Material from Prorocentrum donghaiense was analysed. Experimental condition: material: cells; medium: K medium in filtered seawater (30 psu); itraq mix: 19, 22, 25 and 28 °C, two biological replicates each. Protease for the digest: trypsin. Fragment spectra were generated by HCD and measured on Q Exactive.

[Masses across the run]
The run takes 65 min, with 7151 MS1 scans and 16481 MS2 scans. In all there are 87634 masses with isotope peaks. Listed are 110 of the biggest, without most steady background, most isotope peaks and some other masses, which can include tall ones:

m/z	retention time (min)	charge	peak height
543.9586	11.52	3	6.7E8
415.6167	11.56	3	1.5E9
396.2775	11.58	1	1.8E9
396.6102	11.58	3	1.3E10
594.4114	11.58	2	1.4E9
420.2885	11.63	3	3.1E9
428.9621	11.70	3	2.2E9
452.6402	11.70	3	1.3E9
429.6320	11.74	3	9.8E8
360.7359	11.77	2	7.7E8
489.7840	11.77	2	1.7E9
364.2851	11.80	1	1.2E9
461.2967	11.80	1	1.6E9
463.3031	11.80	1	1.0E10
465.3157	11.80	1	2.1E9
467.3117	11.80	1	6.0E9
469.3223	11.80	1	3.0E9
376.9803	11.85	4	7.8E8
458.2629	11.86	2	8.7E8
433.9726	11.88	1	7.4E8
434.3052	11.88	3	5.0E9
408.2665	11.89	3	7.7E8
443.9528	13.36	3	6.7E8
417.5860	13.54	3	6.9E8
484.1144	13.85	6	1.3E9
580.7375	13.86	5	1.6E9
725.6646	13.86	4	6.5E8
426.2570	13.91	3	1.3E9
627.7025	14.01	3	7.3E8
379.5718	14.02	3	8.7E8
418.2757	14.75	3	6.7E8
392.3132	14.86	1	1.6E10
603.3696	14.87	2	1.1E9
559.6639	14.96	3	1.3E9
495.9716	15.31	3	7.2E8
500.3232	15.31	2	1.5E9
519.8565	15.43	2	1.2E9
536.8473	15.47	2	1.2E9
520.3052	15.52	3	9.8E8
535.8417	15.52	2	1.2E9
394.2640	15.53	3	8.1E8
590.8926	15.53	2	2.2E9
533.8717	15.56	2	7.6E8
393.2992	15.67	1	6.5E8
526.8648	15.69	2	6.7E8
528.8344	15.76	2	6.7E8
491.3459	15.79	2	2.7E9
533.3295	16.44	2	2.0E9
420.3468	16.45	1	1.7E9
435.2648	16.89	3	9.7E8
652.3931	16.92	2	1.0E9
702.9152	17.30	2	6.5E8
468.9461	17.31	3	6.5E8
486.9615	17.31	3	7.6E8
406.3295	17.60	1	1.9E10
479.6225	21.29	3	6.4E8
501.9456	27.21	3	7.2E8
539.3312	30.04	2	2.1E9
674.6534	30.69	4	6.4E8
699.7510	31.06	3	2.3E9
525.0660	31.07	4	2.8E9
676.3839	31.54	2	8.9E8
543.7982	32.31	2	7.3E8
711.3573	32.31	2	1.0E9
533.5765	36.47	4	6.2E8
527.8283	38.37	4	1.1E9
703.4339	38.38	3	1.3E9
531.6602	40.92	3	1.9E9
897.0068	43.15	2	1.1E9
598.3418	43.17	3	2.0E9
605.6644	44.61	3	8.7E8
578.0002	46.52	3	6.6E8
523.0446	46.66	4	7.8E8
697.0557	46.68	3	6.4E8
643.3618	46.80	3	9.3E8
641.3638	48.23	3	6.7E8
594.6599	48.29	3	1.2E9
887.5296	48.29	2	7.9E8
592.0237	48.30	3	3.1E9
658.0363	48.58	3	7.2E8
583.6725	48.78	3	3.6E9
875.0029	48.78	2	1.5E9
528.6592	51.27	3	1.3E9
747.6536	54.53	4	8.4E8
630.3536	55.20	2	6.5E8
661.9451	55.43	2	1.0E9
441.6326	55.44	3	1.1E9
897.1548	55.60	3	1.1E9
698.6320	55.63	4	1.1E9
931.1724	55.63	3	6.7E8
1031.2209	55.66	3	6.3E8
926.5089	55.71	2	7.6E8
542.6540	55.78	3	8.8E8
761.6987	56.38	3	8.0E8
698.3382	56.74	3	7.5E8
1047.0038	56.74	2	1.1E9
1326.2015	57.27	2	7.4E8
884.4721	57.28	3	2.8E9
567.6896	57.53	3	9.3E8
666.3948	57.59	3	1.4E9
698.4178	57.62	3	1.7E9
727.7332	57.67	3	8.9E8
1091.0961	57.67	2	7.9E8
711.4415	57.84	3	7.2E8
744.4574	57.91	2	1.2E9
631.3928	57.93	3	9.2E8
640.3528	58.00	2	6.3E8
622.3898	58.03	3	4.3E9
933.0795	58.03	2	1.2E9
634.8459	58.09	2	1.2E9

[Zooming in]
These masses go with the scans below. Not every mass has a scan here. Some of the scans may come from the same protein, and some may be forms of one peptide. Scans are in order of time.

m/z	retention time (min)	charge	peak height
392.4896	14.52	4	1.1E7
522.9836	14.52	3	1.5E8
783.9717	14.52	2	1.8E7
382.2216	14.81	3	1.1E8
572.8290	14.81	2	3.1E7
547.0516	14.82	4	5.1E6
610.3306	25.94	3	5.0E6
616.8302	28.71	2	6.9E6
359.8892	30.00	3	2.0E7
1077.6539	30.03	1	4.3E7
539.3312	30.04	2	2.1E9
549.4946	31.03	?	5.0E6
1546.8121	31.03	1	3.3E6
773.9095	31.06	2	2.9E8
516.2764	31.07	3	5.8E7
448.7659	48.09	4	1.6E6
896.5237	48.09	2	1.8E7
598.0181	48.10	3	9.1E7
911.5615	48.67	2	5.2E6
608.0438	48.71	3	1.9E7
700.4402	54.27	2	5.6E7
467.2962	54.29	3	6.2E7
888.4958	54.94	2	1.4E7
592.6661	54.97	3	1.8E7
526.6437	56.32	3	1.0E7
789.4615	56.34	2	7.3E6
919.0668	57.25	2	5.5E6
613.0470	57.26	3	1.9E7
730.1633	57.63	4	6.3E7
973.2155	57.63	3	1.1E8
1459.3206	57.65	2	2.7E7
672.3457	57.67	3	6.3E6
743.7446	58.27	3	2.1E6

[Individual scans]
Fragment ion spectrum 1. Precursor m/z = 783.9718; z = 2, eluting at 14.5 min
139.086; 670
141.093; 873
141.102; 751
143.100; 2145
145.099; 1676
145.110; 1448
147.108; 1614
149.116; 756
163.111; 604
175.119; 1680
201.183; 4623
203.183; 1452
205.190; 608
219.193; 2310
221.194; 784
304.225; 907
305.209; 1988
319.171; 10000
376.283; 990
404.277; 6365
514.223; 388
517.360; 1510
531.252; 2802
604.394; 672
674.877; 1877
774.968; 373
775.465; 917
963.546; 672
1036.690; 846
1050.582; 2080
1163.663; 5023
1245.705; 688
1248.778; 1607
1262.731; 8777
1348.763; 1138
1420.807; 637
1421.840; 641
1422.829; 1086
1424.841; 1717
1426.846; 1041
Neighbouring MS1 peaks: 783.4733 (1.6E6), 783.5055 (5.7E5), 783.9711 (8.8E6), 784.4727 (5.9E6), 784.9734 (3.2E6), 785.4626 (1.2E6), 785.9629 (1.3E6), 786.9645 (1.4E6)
Marked peaks:
y1 175.119
intact tag 305.209
y3 319.171
a1 376.283
b1 404.277
y5-NH3 514.223
b2 517.360
y5 531.252
b3 604.394
parent-H2O^2+ 774.968
parent-NH3^2+ 775.465
y6 963.546
b4 1036.690
y7 1050.582
y8 1163.663
b6 1248.778
Assignment: [+304.2054]-VLSK[+304.2054]PDSGR, 0.99

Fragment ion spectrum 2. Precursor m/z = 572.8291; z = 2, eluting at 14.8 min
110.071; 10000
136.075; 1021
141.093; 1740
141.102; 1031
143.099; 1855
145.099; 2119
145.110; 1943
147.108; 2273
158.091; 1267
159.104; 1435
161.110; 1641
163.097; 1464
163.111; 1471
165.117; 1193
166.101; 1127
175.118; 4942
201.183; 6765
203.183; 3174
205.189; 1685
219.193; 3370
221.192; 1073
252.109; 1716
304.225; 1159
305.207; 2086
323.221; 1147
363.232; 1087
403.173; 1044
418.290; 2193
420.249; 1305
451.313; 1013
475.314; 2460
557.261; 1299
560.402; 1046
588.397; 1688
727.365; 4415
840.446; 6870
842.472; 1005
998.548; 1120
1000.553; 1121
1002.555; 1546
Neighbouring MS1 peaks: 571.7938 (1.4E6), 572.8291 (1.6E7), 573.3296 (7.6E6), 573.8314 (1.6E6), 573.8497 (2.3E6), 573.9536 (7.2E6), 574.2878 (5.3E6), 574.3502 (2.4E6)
Marked peaks:
immonium H 110.071
y1-NH3 158.091
y1 175.118
b4^2+ 363.232
y3-NH3 403.173
b1 418.290
b5^2+ 420.249
b2 475.314
y4 557.261
a3 560.402
b3 588.397
y6 727.365
Assignment: [+304.2054]-LGLHNMR, 0.99

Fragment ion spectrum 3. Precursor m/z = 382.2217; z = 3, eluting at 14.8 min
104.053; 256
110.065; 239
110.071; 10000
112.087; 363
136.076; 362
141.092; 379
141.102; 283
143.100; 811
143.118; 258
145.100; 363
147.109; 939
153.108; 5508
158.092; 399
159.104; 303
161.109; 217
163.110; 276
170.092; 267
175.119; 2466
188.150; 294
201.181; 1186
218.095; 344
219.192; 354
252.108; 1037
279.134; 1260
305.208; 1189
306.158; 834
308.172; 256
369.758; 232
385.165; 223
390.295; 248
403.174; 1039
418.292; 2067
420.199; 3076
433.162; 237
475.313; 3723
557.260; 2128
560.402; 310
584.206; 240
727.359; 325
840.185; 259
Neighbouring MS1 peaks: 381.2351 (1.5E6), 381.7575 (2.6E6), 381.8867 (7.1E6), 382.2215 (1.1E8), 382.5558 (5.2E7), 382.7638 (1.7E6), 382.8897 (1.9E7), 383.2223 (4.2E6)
The same neutral mass as scan 2, at another charge and at about the same time. The peaks in common include scan 2's b1, b2, y1, y4 and y6.
Marked peaks:
immonium M 104.053
immonium H 110.071
immonium R-NH3 112.087
y1-NH3 158.092
y1 175.119
int. HN 252.108
y4^2+ 279.134
intact tag 305.208
y2 306.158
int. GLH 308.172
a1 390.295
y3-NH3 403.174
b1 418.292
y3 420.199
b2 475.313
y4 557.260
a3 560.402
y6 727.359
Assignment: [+304.2054]-LGLHNMR, 0.99

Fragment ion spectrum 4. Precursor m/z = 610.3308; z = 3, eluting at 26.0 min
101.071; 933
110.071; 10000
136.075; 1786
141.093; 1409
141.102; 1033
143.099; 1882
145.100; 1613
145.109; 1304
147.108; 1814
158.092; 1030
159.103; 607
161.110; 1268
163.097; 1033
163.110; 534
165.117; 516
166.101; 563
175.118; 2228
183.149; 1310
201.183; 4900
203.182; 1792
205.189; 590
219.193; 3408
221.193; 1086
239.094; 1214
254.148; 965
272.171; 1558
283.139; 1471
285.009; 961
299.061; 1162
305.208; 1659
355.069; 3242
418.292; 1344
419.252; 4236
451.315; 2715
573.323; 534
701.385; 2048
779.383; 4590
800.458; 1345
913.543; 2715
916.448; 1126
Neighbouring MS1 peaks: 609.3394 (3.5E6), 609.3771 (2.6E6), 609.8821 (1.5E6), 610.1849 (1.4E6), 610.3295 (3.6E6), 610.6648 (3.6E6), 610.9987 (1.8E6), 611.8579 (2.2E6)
Marked peaks:
immonium Q 101.071
immonium H 110.071
immonium Y 136.075
y1-NH3 158.092
y1 175.118
int. PGV 254.148
int. PGQ 283.139
b1 419.252
b3 573.323
b4 701.385
y7 779.383
b5 800.458
b6 913.543
y8 916.448
Assignment: [+304.2054]-NPGQVIHPGVMYGR, 0.99

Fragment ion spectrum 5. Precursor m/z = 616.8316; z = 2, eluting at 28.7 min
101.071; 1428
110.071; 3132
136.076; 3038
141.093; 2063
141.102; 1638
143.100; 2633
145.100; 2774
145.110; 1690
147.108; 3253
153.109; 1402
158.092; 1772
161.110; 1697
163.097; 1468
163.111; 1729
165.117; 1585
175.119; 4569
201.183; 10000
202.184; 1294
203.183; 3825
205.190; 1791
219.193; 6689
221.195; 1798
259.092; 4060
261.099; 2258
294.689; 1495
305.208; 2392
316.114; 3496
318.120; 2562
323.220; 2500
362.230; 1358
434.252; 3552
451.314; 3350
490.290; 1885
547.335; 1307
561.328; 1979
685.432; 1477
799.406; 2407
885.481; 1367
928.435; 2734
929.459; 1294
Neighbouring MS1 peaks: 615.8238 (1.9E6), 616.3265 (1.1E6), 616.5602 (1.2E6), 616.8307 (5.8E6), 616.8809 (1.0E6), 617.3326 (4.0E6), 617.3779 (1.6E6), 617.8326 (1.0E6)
Marked peaks:
immonium Y 136.076
y1-NH3 158.092
y1 175.119
b1 434.252
b2 547.335
y6 799.406
Assignment: [+304.2054]-ELFSYNR, 0.90

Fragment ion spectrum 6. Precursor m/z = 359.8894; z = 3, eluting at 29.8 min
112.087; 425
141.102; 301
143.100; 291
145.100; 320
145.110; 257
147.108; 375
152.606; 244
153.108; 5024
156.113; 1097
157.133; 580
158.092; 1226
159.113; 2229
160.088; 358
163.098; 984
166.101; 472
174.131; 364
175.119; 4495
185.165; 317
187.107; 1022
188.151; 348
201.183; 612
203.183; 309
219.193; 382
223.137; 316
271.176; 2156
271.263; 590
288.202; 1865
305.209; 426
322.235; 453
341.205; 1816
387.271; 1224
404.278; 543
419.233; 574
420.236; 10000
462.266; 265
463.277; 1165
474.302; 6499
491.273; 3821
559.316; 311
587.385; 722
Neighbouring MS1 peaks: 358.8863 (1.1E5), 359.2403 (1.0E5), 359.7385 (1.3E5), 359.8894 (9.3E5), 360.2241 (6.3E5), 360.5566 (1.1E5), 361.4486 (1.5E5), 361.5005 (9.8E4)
Marked peaks:
immonium R-NH3 112.087
y1-NH3 158.092
int. SV-CO 159.113
y1 175.119
int. SV 187.107
y2-NH3 271.176
y2 288.202
intact tag 305.209
y3 387.271
b1 420.236
a2 463.277
y4 474.302
b2 491.273
y5 587.385
Assignment: [+304.2054]-DALSVLR, 0.99

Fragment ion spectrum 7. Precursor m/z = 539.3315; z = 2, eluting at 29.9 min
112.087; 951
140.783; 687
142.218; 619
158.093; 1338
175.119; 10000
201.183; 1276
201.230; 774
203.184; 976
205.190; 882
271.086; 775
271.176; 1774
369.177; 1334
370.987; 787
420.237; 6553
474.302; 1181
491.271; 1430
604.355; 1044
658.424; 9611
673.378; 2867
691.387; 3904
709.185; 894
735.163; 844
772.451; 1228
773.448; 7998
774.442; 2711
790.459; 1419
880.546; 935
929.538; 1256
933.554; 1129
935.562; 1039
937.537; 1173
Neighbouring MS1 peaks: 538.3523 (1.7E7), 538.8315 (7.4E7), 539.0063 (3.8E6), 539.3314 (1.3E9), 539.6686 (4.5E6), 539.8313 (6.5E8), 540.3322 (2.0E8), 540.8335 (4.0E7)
The same neutral mass as scan 6, at another charge and at about the same time. Shared peaks include that scan's b1, b2, y1 and y4.
Marked peaks:
immonium R-NH3 112.087
y1-NH3 158.093
y1 175.119
y2-NH3 271.176
b1 420.237
y4 474.302
b2 491.271
b3 604.355
y6 658.424
b4-H2O 673.378
b4 691.387
b5-H2O 772.451
b5 790.459
Assignment: [+304.2054]-DALSVLR, 0.98

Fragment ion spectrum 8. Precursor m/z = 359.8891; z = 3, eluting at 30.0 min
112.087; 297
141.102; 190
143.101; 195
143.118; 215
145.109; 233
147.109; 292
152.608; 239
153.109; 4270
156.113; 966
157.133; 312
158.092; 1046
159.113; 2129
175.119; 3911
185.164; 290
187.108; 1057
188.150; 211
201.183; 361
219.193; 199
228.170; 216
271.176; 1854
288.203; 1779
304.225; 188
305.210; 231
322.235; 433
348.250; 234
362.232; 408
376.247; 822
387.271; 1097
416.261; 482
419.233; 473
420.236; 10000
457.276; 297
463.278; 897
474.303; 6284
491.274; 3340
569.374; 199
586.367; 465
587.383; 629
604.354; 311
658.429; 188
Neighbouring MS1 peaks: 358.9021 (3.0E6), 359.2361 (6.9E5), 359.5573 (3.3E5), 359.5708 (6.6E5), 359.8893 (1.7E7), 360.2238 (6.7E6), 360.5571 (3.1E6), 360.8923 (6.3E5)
Same precursor as scan 6 and at about the same time. The peaks in common include that scan's b1, b2, y1, y2, y3, y4 and y5.
Marked peaks:
immonium R-NH3 112.087
y1-NH3 158.092
int. SV-CO 159.113
y1 175.119
int. SV 187.108
y2-NH3 271.176
y2 288.203
y3 387.271
b1 420.236
y4-NH3 457.276
a2 463.278
y4 474.303
b2 491.274
y5-H2O 569.374
y5 587.383
b3 604.354
y6 658.429
Assignment: [+304.2054]-DALSVLR, 0.99

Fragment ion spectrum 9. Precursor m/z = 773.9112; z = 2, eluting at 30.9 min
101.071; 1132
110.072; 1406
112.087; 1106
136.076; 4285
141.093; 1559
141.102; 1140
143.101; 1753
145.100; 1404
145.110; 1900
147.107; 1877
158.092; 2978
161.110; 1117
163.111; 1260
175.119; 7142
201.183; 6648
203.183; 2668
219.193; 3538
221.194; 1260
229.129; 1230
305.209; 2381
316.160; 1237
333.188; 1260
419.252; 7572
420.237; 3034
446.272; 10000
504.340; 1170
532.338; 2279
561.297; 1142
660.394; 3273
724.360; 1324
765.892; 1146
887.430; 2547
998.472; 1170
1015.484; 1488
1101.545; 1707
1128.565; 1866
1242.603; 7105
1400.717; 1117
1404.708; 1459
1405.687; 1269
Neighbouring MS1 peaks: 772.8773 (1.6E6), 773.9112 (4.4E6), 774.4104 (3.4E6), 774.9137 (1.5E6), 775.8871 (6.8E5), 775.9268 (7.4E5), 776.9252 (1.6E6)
Marked peaks:
immonium Q 101.071
immonium R-NH3 112.087
immonium Y 136.076
y1-NH3 158.092
y1 175.119
y2-NH3 229.129
intact tag 305.209
y3-NH3 316.160
y3 333.188
b1 419.252
y4 446.272
a2 504.340
b2 532.338
y5 561.297
b3 660.394
y6 724.360
y7 887.430
y8 1015.484
b6 1101.545
y9 1128.565
Assignment: [+304.2054]-NLQYYDLSAR, 0.99

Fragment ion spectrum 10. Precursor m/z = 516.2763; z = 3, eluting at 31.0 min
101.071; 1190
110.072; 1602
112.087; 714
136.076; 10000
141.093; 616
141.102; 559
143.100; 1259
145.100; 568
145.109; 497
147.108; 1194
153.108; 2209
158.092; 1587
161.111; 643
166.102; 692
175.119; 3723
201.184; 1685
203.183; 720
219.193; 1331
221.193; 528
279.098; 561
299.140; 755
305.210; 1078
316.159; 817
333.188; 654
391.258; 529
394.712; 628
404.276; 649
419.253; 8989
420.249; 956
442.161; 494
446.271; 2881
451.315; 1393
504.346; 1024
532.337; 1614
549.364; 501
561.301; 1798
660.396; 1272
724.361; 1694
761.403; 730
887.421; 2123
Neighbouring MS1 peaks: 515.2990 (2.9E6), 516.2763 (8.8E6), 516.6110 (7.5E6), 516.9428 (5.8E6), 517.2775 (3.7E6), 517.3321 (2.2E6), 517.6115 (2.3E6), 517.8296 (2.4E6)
Same neutral mass as scan 9, at another charge and at about the same time. Shared peaks include that scan's b2, b3, y1, y3, y4, y5, y6 and y7.
Marked peaks:
immonium Q 101.071
immonium R-NH3 112.087
immonium Y 136.076
y1-NH3 158.092
y1 175.119
int. YD 279.098
intact tag 305.210
y3-NH3 316.159
y3 333.188
a1 391.258
b1 419.253
int. YYD 442.161
y4 446.271
a2 504.346
b2 532.337
y5 561.301
b3 660.396
y6 724.361
y7 887.421
Assignment: [+304.2054]-NLQYYDLSAR, 0.99

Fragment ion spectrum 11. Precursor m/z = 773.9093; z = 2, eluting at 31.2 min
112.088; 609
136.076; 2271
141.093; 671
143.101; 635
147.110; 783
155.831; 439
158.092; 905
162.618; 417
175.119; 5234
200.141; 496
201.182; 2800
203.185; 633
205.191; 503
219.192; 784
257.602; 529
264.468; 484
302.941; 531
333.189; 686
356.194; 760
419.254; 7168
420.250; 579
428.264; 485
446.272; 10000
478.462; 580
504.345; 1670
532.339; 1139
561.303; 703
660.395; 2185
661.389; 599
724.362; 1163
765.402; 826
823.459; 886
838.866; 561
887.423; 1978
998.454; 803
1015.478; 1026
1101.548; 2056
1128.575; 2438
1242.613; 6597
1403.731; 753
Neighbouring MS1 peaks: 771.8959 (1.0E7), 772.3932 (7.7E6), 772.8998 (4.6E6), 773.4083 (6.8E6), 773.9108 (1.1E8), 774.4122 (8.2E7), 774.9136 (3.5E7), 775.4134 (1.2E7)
The same neutral mass as scan 10, at another charge and at about the same time. The peaks in common include that scan's b2, b3, y1, y3, y4, y5, y6 and y7.
Marked peaks:
immonium R-NH3 112.088
immonium Y 136.076
y1-NH3 158.092
y1 175.119
y3 333.189
b1 419.254
y4-H2O 428.264
y4 446.272
a2 504.345
b2 532.339
y5 561.303
b3 660.395
y6 724.362
parent-NH3^2+ 765.402
b4 823.459
y7 887.423
y8-NH3 998.454
y8 1015.478
b6 1101.548
y9 1128.575
Assignment: [+304.2054]-NLQYYDLSAR, 0.99

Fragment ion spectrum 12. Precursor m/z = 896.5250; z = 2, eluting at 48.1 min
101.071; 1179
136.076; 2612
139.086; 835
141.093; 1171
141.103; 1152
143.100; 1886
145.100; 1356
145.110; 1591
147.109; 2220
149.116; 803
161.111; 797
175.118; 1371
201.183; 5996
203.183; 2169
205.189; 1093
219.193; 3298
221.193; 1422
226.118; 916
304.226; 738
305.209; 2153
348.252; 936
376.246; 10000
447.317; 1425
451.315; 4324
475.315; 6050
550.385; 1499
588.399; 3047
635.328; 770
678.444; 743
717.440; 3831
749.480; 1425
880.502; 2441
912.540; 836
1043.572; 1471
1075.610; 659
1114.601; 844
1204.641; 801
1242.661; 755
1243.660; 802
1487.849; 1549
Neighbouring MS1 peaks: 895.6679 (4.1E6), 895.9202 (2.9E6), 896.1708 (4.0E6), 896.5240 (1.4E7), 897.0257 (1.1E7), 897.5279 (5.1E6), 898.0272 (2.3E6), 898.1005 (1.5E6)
Marked peaks:
immonium Q 101.071
immonium Y 136.076
intact tag 305.209
a1 348.252
b1 376.246
a2 447.317
y1 451.315
b2 475.315
y2 550.385
b3 588.399
y3 678.444
b4 717.440
y4 749.480
b5 880.502
y5 912.540
b6 1043.572
y6 1075.610
b7 1114.601
y7 1204.641
b8 1242.661
b8 M+1 1243.660
Assignment: [+304.2054]-AVLEYYAQVK[+304.2054], 0.99

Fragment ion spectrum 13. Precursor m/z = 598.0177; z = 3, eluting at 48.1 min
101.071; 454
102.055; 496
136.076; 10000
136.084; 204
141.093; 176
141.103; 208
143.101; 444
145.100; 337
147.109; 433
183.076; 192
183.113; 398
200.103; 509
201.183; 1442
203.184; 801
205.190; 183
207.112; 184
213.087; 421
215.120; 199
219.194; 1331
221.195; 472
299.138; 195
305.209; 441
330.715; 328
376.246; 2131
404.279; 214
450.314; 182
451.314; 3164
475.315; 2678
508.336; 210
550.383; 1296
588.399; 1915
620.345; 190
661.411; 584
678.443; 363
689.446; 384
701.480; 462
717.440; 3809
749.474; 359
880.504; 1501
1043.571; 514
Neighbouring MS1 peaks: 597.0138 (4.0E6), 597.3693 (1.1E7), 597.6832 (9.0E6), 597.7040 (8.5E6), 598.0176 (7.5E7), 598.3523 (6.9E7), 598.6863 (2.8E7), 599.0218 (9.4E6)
The same neutral mass as scan 12, at another charge and at about the same time. Shared peaks include that scan's b3, b4, b5, b6, y1, y2, y3 and y4.
Marked peaks:
immonium Q 101.071
immonium E 102.055
immonium Y 136.076
int. AQ 200.103
intact tag 305.209
b1 376.246
y1 451.314
b2 475.315
y2 550.383
b3 588.399
y3-NH3 661.411
y3 678.443
a4 689.446
b4 717.440
y4 749.474
b5 880.504
b6 1043.571
Assignment: [+304.2054]-AVLEYYAQVK[+304.2054], 0.99

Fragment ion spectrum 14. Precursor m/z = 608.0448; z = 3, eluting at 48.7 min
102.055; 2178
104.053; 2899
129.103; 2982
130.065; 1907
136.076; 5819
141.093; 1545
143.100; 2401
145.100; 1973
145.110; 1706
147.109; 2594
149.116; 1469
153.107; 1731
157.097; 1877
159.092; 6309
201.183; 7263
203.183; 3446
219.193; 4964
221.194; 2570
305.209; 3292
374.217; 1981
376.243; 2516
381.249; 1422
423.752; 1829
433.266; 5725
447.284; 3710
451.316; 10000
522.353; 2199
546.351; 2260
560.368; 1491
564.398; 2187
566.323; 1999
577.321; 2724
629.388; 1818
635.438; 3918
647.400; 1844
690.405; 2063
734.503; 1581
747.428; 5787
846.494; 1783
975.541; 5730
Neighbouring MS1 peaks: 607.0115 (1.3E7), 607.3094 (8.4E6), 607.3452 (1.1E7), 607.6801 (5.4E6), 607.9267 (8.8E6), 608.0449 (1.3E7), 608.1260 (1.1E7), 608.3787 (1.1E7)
Marked peaks:
immonium E 102.055
intact tag 305.209
y1 451.316
y2 564.398
b3 577.321
y3 635.438
b4 690.405
y4 734.503
b5 747.428
b6 846.494
b7 975.541
Assignment: [+304.2054]-SGQLGVEIVALK[+304.2054], 0.99

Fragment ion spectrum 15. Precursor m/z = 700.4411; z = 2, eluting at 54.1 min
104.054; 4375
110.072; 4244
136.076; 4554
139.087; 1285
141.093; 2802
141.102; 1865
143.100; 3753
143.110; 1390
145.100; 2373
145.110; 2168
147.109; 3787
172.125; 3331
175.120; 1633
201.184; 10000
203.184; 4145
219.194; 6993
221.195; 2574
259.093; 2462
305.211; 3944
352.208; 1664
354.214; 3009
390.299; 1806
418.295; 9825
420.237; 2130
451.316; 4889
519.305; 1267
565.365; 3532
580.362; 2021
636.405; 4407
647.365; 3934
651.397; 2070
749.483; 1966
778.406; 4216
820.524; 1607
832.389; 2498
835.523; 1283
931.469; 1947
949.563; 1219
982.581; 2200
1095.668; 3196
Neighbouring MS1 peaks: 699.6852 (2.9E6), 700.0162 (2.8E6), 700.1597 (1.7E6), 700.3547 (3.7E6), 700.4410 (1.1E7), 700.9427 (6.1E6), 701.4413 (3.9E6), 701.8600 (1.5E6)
Marked peaks:
intact tag 305.211
a1 390.299
b1 418.295
y1 451.316
b2 565.365
y2 580.362
b3 636.405
y3 651.397
b4 749.483
b5 820.524
y5 835.523
b6 949.563
y6 982.581
Assignment: [+304.2054]-LFALAEK[+304.2054], 0.50; else [+304.2054]-LFAIAEK[+304.2054], 0.50
The I/L forms fit the peaks equally well.

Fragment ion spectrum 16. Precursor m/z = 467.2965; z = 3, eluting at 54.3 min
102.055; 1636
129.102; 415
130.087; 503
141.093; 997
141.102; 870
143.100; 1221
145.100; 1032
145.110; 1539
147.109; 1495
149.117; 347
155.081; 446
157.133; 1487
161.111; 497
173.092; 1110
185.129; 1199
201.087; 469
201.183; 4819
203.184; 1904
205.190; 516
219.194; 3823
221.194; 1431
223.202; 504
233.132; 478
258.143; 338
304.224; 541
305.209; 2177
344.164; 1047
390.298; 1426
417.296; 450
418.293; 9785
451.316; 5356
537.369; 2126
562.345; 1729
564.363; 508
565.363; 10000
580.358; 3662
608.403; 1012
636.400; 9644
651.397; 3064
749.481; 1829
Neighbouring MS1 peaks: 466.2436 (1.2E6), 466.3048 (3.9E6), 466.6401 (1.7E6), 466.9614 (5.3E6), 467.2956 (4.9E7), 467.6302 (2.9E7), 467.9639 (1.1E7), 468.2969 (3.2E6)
Marked peaks:
immonium E 102.055
int. AL-CO 157.133
int. AE-CO 173.092
int. AL 185.129
int. AE 201.087
intact tag 305.209
a1 390.298
b1 418.293
y1 451.316
a2 537.369
y2-H2O 562.345
b2 565.363
y2 580.358
a3 608.403
b3 636.400
y3 651.397
b4 749.481
Assignment: [+304.2054]-LFALAEK[+304.2054], 0.50; else [+304.2054]-LFAIAEK[+304.2054], 0.50
The I/L forms fit the peaks equally well.

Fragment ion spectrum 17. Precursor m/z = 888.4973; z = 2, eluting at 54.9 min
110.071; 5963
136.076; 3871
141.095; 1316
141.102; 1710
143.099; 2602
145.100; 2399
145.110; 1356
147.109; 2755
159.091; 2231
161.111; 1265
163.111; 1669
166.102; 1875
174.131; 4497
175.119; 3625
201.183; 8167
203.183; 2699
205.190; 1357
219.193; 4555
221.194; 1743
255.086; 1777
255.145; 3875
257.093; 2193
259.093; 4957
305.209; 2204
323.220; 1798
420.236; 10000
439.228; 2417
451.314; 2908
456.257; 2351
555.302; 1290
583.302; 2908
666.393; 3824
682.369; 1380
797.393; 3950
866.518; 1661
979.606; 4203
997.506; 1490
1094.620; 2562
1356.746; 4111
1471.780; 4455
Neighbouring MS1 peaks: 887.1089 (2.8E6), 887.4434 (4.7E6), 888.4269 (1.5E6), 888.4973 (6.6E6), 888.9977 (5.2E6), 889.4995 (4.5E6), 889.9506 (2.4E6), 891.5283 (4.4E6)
Marked peaks:
immonium Y 136.076
y1 175.119
y2-NH3 255.145
b1 420.236
y4-NH3 439.228
y4 456.257
a2 555.302
b2 583.302
y6 666.393
b3 682.369
b4 797.393
y8 866.518
y9 979.606
b6 997.506
y10 1094.620
y12 1356.746
Assignment: [+304.2054]-DYVDISIPIPSPR, 0.99

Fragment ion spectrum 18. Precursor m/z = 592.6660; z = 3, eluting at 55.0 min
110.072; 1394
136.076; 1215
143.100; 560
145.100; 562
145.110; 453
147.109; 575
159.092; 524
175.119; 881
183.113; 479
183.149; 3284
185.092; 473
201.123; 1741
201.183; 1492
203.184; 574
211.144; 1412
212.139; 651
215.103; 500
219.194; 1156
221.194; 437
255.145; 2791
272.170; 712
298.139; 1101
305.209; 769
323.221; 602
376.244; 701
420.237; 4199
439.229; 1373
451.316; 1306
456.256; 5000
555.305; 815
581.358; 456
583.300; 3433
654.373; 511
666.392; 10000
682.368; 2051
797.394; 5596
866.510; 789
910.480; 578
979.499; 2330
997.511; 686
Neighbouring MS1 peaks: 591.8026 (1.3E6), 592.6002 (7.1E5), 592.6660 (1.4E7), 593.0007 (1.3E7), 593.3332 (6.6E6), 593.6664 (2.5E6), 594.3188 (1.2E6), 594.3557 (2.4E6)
The same neutral mass as scan 17, in a different charge state and at about the same time. Recurring here: that scan's b2, b3, b4, b6, y1, y4, y6 and y8.
Marked peaks:
immonium Y 136.076
y1 175.119
int. IS-H2O 183.113
int. IP-CO 183.149
int. PS 185.092
int. IS 201.123
int. IP 211.144
int. VD 215.103
y2-NH3 255.145
y2 272.170
b1 420.237
y4-NH3 439.229
y4 456.256
a2 555.305
b2 583.300
a3 654.373
y6 666.392
b3 682.368
b4 797.394
y8 866.510
b5 910.480
b6-H2O 979.499
b6 997.511
Assignment: [+304.2054]-DYVDISIPIPSPR, 0.99

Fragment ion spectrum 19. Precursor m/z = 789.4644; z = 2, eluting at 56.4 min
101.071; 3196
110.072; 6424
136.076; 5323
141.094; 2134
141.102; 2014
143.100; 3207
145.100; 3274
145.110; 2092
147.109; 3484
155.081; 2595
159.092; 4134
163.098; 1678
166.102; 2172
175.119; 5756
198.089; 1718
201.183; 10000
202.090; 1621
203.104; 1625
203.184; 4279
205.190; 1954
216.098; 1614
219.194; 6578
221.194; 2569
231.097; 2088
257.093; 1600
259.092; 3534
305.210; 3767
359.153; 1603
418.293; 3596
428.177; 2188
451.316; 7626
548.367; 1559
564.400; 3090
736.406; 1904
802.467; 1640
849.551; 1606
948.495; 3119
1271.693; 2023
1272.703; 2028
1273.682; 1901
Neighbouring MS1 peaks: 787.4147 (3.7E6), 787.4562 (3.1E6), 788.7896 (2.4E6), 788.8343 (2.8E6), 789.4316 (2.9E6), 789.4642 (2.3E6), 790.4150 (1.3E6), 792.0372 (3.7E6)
Marked peaks:
immonium Q 101.071
immonium W 159.092
a2 203.104
b2 231.097
intact tag 305.210
b3 359.153
b4-H2O 428.177
y1 451.316
y2 564.400
y4 849.551
Assignment: TEQSIVAWVLK[+304.2054], 0.99

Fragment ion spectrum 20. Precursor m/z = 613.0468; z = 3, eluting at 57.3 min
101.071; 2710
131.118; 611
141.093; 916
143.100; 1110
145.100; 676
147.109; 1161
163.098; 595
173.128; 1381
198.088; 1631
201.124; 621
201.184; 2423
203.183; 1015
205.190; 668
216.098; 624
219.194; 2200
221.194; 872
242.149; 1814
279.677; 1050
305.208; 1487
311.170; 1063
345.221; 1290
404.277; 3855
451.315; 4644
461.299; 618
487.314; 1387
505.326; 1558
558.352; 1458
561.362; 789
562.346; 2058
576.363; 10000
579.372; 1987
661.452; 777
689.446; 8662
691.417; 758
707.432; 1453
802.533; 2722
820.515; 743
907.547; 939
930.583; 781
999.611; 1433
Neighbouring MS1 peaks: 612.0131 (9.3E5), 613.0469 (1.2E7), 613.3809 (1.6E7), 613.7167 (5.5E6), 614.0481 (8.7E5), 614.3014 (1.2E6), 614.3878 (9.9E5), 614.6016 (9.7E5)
Marked peaks:
immonium Q 101.071
int. SL-CO 173.128
int. QS-H2O 198.088
int. SL 201.124
int. QS 216.098
int. LQ 242.149
intact tag 305.208
b1 404.277
y1 451.315
b2-H2O 487.314
b2 505.326
b3-H2O 558.352
y2-H2O 561.362
y2-NH3 562.346
b3 576.363
y2 579.372
a4 661.452
b4 689.446
y3 707.432
b5 802.533
y4 820.515
y5 907.547
b6 930.583
b7-H2O 999.611
Assignment: [+304.2054]-VTAILQSLQQK[+304.2054], 0.99

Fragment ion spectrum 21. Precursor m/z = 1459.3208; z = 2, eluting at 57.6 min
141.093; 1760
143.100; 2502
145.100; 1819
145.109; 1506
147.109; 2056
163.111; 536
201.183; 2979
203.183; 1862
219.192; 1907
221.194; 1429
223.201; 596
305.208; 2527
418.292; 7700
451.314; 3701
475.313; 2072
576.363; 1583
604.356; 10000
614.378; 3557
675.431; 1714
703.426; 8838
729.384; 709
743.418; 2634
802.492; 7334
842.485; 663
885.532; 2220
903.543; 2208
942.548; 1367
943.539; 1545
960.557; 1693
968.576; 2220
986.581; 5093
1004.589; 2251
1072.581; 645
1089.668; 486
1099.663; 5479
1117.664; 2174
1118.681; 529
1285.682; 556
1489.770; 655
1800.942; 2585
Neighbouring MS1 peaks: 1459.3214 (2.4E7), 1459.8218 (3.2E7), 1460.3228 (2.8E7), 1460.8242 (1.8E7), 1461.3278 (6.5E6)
Marked peaks:
intact tag 305.208
b1 418.292
y1 451.314
b2 475.313
a3 576.363
b3 604.356
y2 614.378
a4 675.431
b4 703.426
y3 743.418
b5 802.492
y4 842.485
b6-H2O 885.532
b6 903.543
y5 943.539
b7-H2O 986.581
b7 1004.589
y6 1072.581
a8 1089.668
b8-H2O 1099.663
b8 1117.664
y8 1285.682
y10 1489.770
y13 1800.942
Assignment: [+304.2054]-LGEVVTTIPTIGFNVETVEYK[+304.2054], 0.99

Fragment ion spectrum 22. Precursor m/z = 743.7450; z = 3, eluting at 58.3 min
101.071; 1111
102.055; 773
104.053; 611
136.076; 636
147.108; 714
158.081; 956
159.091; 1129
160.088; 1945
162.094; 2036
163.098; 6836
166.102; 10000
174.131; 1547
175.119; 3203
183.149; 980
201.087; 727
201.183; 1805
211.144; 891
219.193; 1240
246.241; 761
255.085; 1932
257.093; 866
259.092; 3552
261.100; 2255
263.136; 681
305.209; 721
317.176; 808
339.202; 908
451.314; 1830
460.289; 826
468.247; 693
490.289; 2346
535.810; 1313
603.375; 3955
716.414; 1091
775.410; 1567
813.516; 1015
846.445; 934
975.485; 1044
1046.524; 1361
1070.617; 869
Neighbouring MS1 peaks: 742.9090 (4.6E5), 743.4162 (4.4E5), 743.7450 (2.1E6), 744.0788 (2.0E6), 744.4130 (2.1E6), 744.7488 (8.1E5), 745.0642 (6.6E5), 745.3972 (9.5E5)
Marked peaks:
immonium Q 101.071
immonium E 102.055
immonium W 159.091
y1 175.119
int. QLP 339.202
y4 460.289
int. PLQE 468.247
b2 490.289
b3 603.375
y6 775.410
b5 813.516
y7 846.445
y8 975.485
y9 1046.524
b7 1070.617
Assignment: [+304.2054]-GQLPLQELAEAWETAIR, 0.99

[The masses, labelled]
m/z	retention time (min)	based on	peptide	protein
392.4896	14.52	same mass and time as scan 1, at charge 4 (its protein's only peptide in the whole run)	[+304.2054]-VLSK[+304.2054]PDSGR	Prohibitin (A0ABN9XNS0) (rests on one peptide)
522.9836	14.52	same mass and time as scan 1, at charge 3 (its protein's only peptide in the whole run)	[+304.2054]-VLSK[+304.2054]PDSGR	Prohibitin (A0ABN9XNS0) (rests on one peptide)
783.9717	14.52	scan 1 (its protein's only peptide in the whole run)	[+304.2054]-VLSK[+304.2054]PDSGR	Prohibitin (A0ABN9XNS0) (rests on one peptide)
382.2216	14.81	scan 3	[+304.2054]-LGLHNMR	ADP-ribosylation factor 6 (A0ABN9RL37)
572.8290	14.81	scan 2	[+304.2054]-LGLHNMR	ADP-ribosylation factor 6 (A0ABN9RL37)
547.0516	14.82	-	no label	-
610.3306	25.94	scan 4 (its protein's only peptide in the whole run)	[+304.2054]-NPGQVIHPGVMYGR	Opine dehydrogenase domain-containing protein (A0ABN9QYK9) (rests on one peptide)
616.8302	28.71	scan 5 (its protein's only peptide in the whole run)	[+304.2054]-ELFSYNR	Uncharacterized protein (A0ABN9QGF1) (rests on one peptide)
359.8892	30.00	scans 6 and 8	[+304.2054]-DALSVLR	Uncharacterized protein (A0ABN9SFV2)
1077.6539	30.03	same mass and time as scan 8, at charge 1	[+304.2054]-DALSVLR	Uncharacterized protein (A0ABN9SFV2)
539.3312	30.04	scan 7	[+304.2054]-DALSVLR	Uncharacterized protein (A0ABN9SFV2)
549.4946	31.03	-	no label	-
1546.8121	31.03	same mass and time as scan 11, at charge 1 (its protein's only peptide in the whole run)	[+304.2054]-NLQYYDLSAR	GTP-binding nuclear protein (A0ABN9YB24) (rests on one peptide)
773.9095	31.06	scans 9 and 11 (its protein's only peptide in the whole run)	[+304.2054]-NLQYYDLSAR	GTP-binding nuclear protein (A0ABN9YB24) (rests on one peptide)
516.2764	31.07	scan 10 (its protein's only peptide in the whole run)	[+304.2054]-NLQYYDLSAR	GTP-binding nuclear protein (A0ABN9YB24) (rests on one peptide)
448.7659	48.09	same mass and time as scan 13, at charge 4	[+304.2054]-AVLEYYAQVK[+304.2054]	Uncharacterized protein (A0ABN9SFV2)
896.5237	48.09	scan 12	[+304.2054]-AVLEYYAQVK[+304.2054]	Uncharacterized protein (A0ABN9SFV2)
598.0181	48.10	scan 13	[+304.2054]-AVLEYYAQVK[+304.2054]	Uncharacterized protein (A0ABN9SFV2)
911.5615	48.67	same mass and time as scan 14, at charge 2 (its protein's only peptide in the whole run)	[+304.2054]-SGQLGVEIVALK[+304.2054]	Uncharacterized protein (A0ABN9VL35) (rests on one peptide)
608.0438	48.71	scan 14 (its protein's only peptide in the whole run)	[+304.2054]-SGQLGVEIVALK[+304.2054]	Uncharacterized protein (A0ABN9VL35) (rests on one peptide)
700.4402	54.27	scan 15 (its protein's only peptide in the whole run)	[+304.2054]-LFALAEK[+304.2054] (I or L uncertain)	SET domain-containing protein (A0ABN9UFL4) (rests on one peptide)
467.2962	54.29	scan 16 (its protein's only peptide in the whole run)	[+304.2054]-LFALAEK[+304.2054] (I or L uncertain)	SET domain-containing protein (A0ABN9UFL4) (rests on one peptide)
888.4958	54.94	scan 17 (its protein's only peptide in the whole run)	[+304.2054]-DYVDISIPIPSPR	dihydrolipoyllysine-residue succinyltransferase (A0ABN9T3B9) (rests on one peptide)
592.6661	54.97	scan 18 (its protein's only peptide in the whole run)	[+304.2054]-DYVDISIPIPSPR	dihydrolipoyllysine-residue succinyltransferase (A0ABN9T3B9) (rests on one peptide)
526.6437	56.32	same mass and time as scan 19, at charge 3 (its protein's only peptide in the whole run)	TEQSIVAWVLK[+304.2054]	Protein disulfide-isomerase (A0ABN9VTN5) (rests on one peptide)
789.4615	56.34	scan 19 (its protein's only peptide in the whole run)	TEQSIVAWVLK[+304.2054]	Protein disulfide-isomerase (A0ABN9VTN5) (rests on one peptide)
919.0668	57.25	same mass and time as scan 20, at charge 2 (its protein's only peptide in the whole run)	[+304.2054]-VTAILQSLQQK[+304.2054]	Uncharacterized protein (A0ABN9WW45) (rests on one peptide)
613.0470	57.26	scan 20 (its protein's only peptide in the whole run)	[+304.2054]-VTAILQSLQQK[+304.2054]	Uncharacterized protein (A0ABN9WW45) (rests on one peptide)
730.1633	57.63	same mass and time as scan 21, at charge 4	[+304.2054]-LGEVVTTIPTIGFNVETVEYK[+304.2054]	ADP-ribosylation factor 6 (A0ABN9RL37)
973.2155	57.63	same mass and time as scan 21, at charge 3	[+304.2054]-LGEVVTTIPTIGFNVETVEYK[+304.2054]	ADP-ribosylation factor 6 (A0ABN9RL37)
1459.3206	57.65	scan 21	[+304.2054]-LGEVVTTIPTIGFNVETVEYK[+304.2054]	ADP-ribosylation factor 6 (A0ABN9RL37)
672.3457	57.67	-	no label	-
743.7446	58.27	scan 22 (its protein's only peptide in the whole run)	[+304.2054]-GQLPLQELAEAWETAIR	CSD domain-containing protein (A0ABN9WL59) (rests on one peptide)

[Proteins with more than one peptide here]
- Scans 2, 3 and 21: 2 peptides of ADP-ribosylation factor 6 (PCOR1329_LOCUS21077, A0ABN9RL37, Prorocentrum cordatum). These scans cover residues 420-440 and 524-530 of its 1493 residues.
- Scans 6, 7, 8, 12 and 13: 2 peptides of Uncharacterized protein (PCOR1329_LOCUS28930, A0ABN9SFV2, Prorocentrum cordatum). These scans cover residues 555-561 and 673-682 of its 739 residues.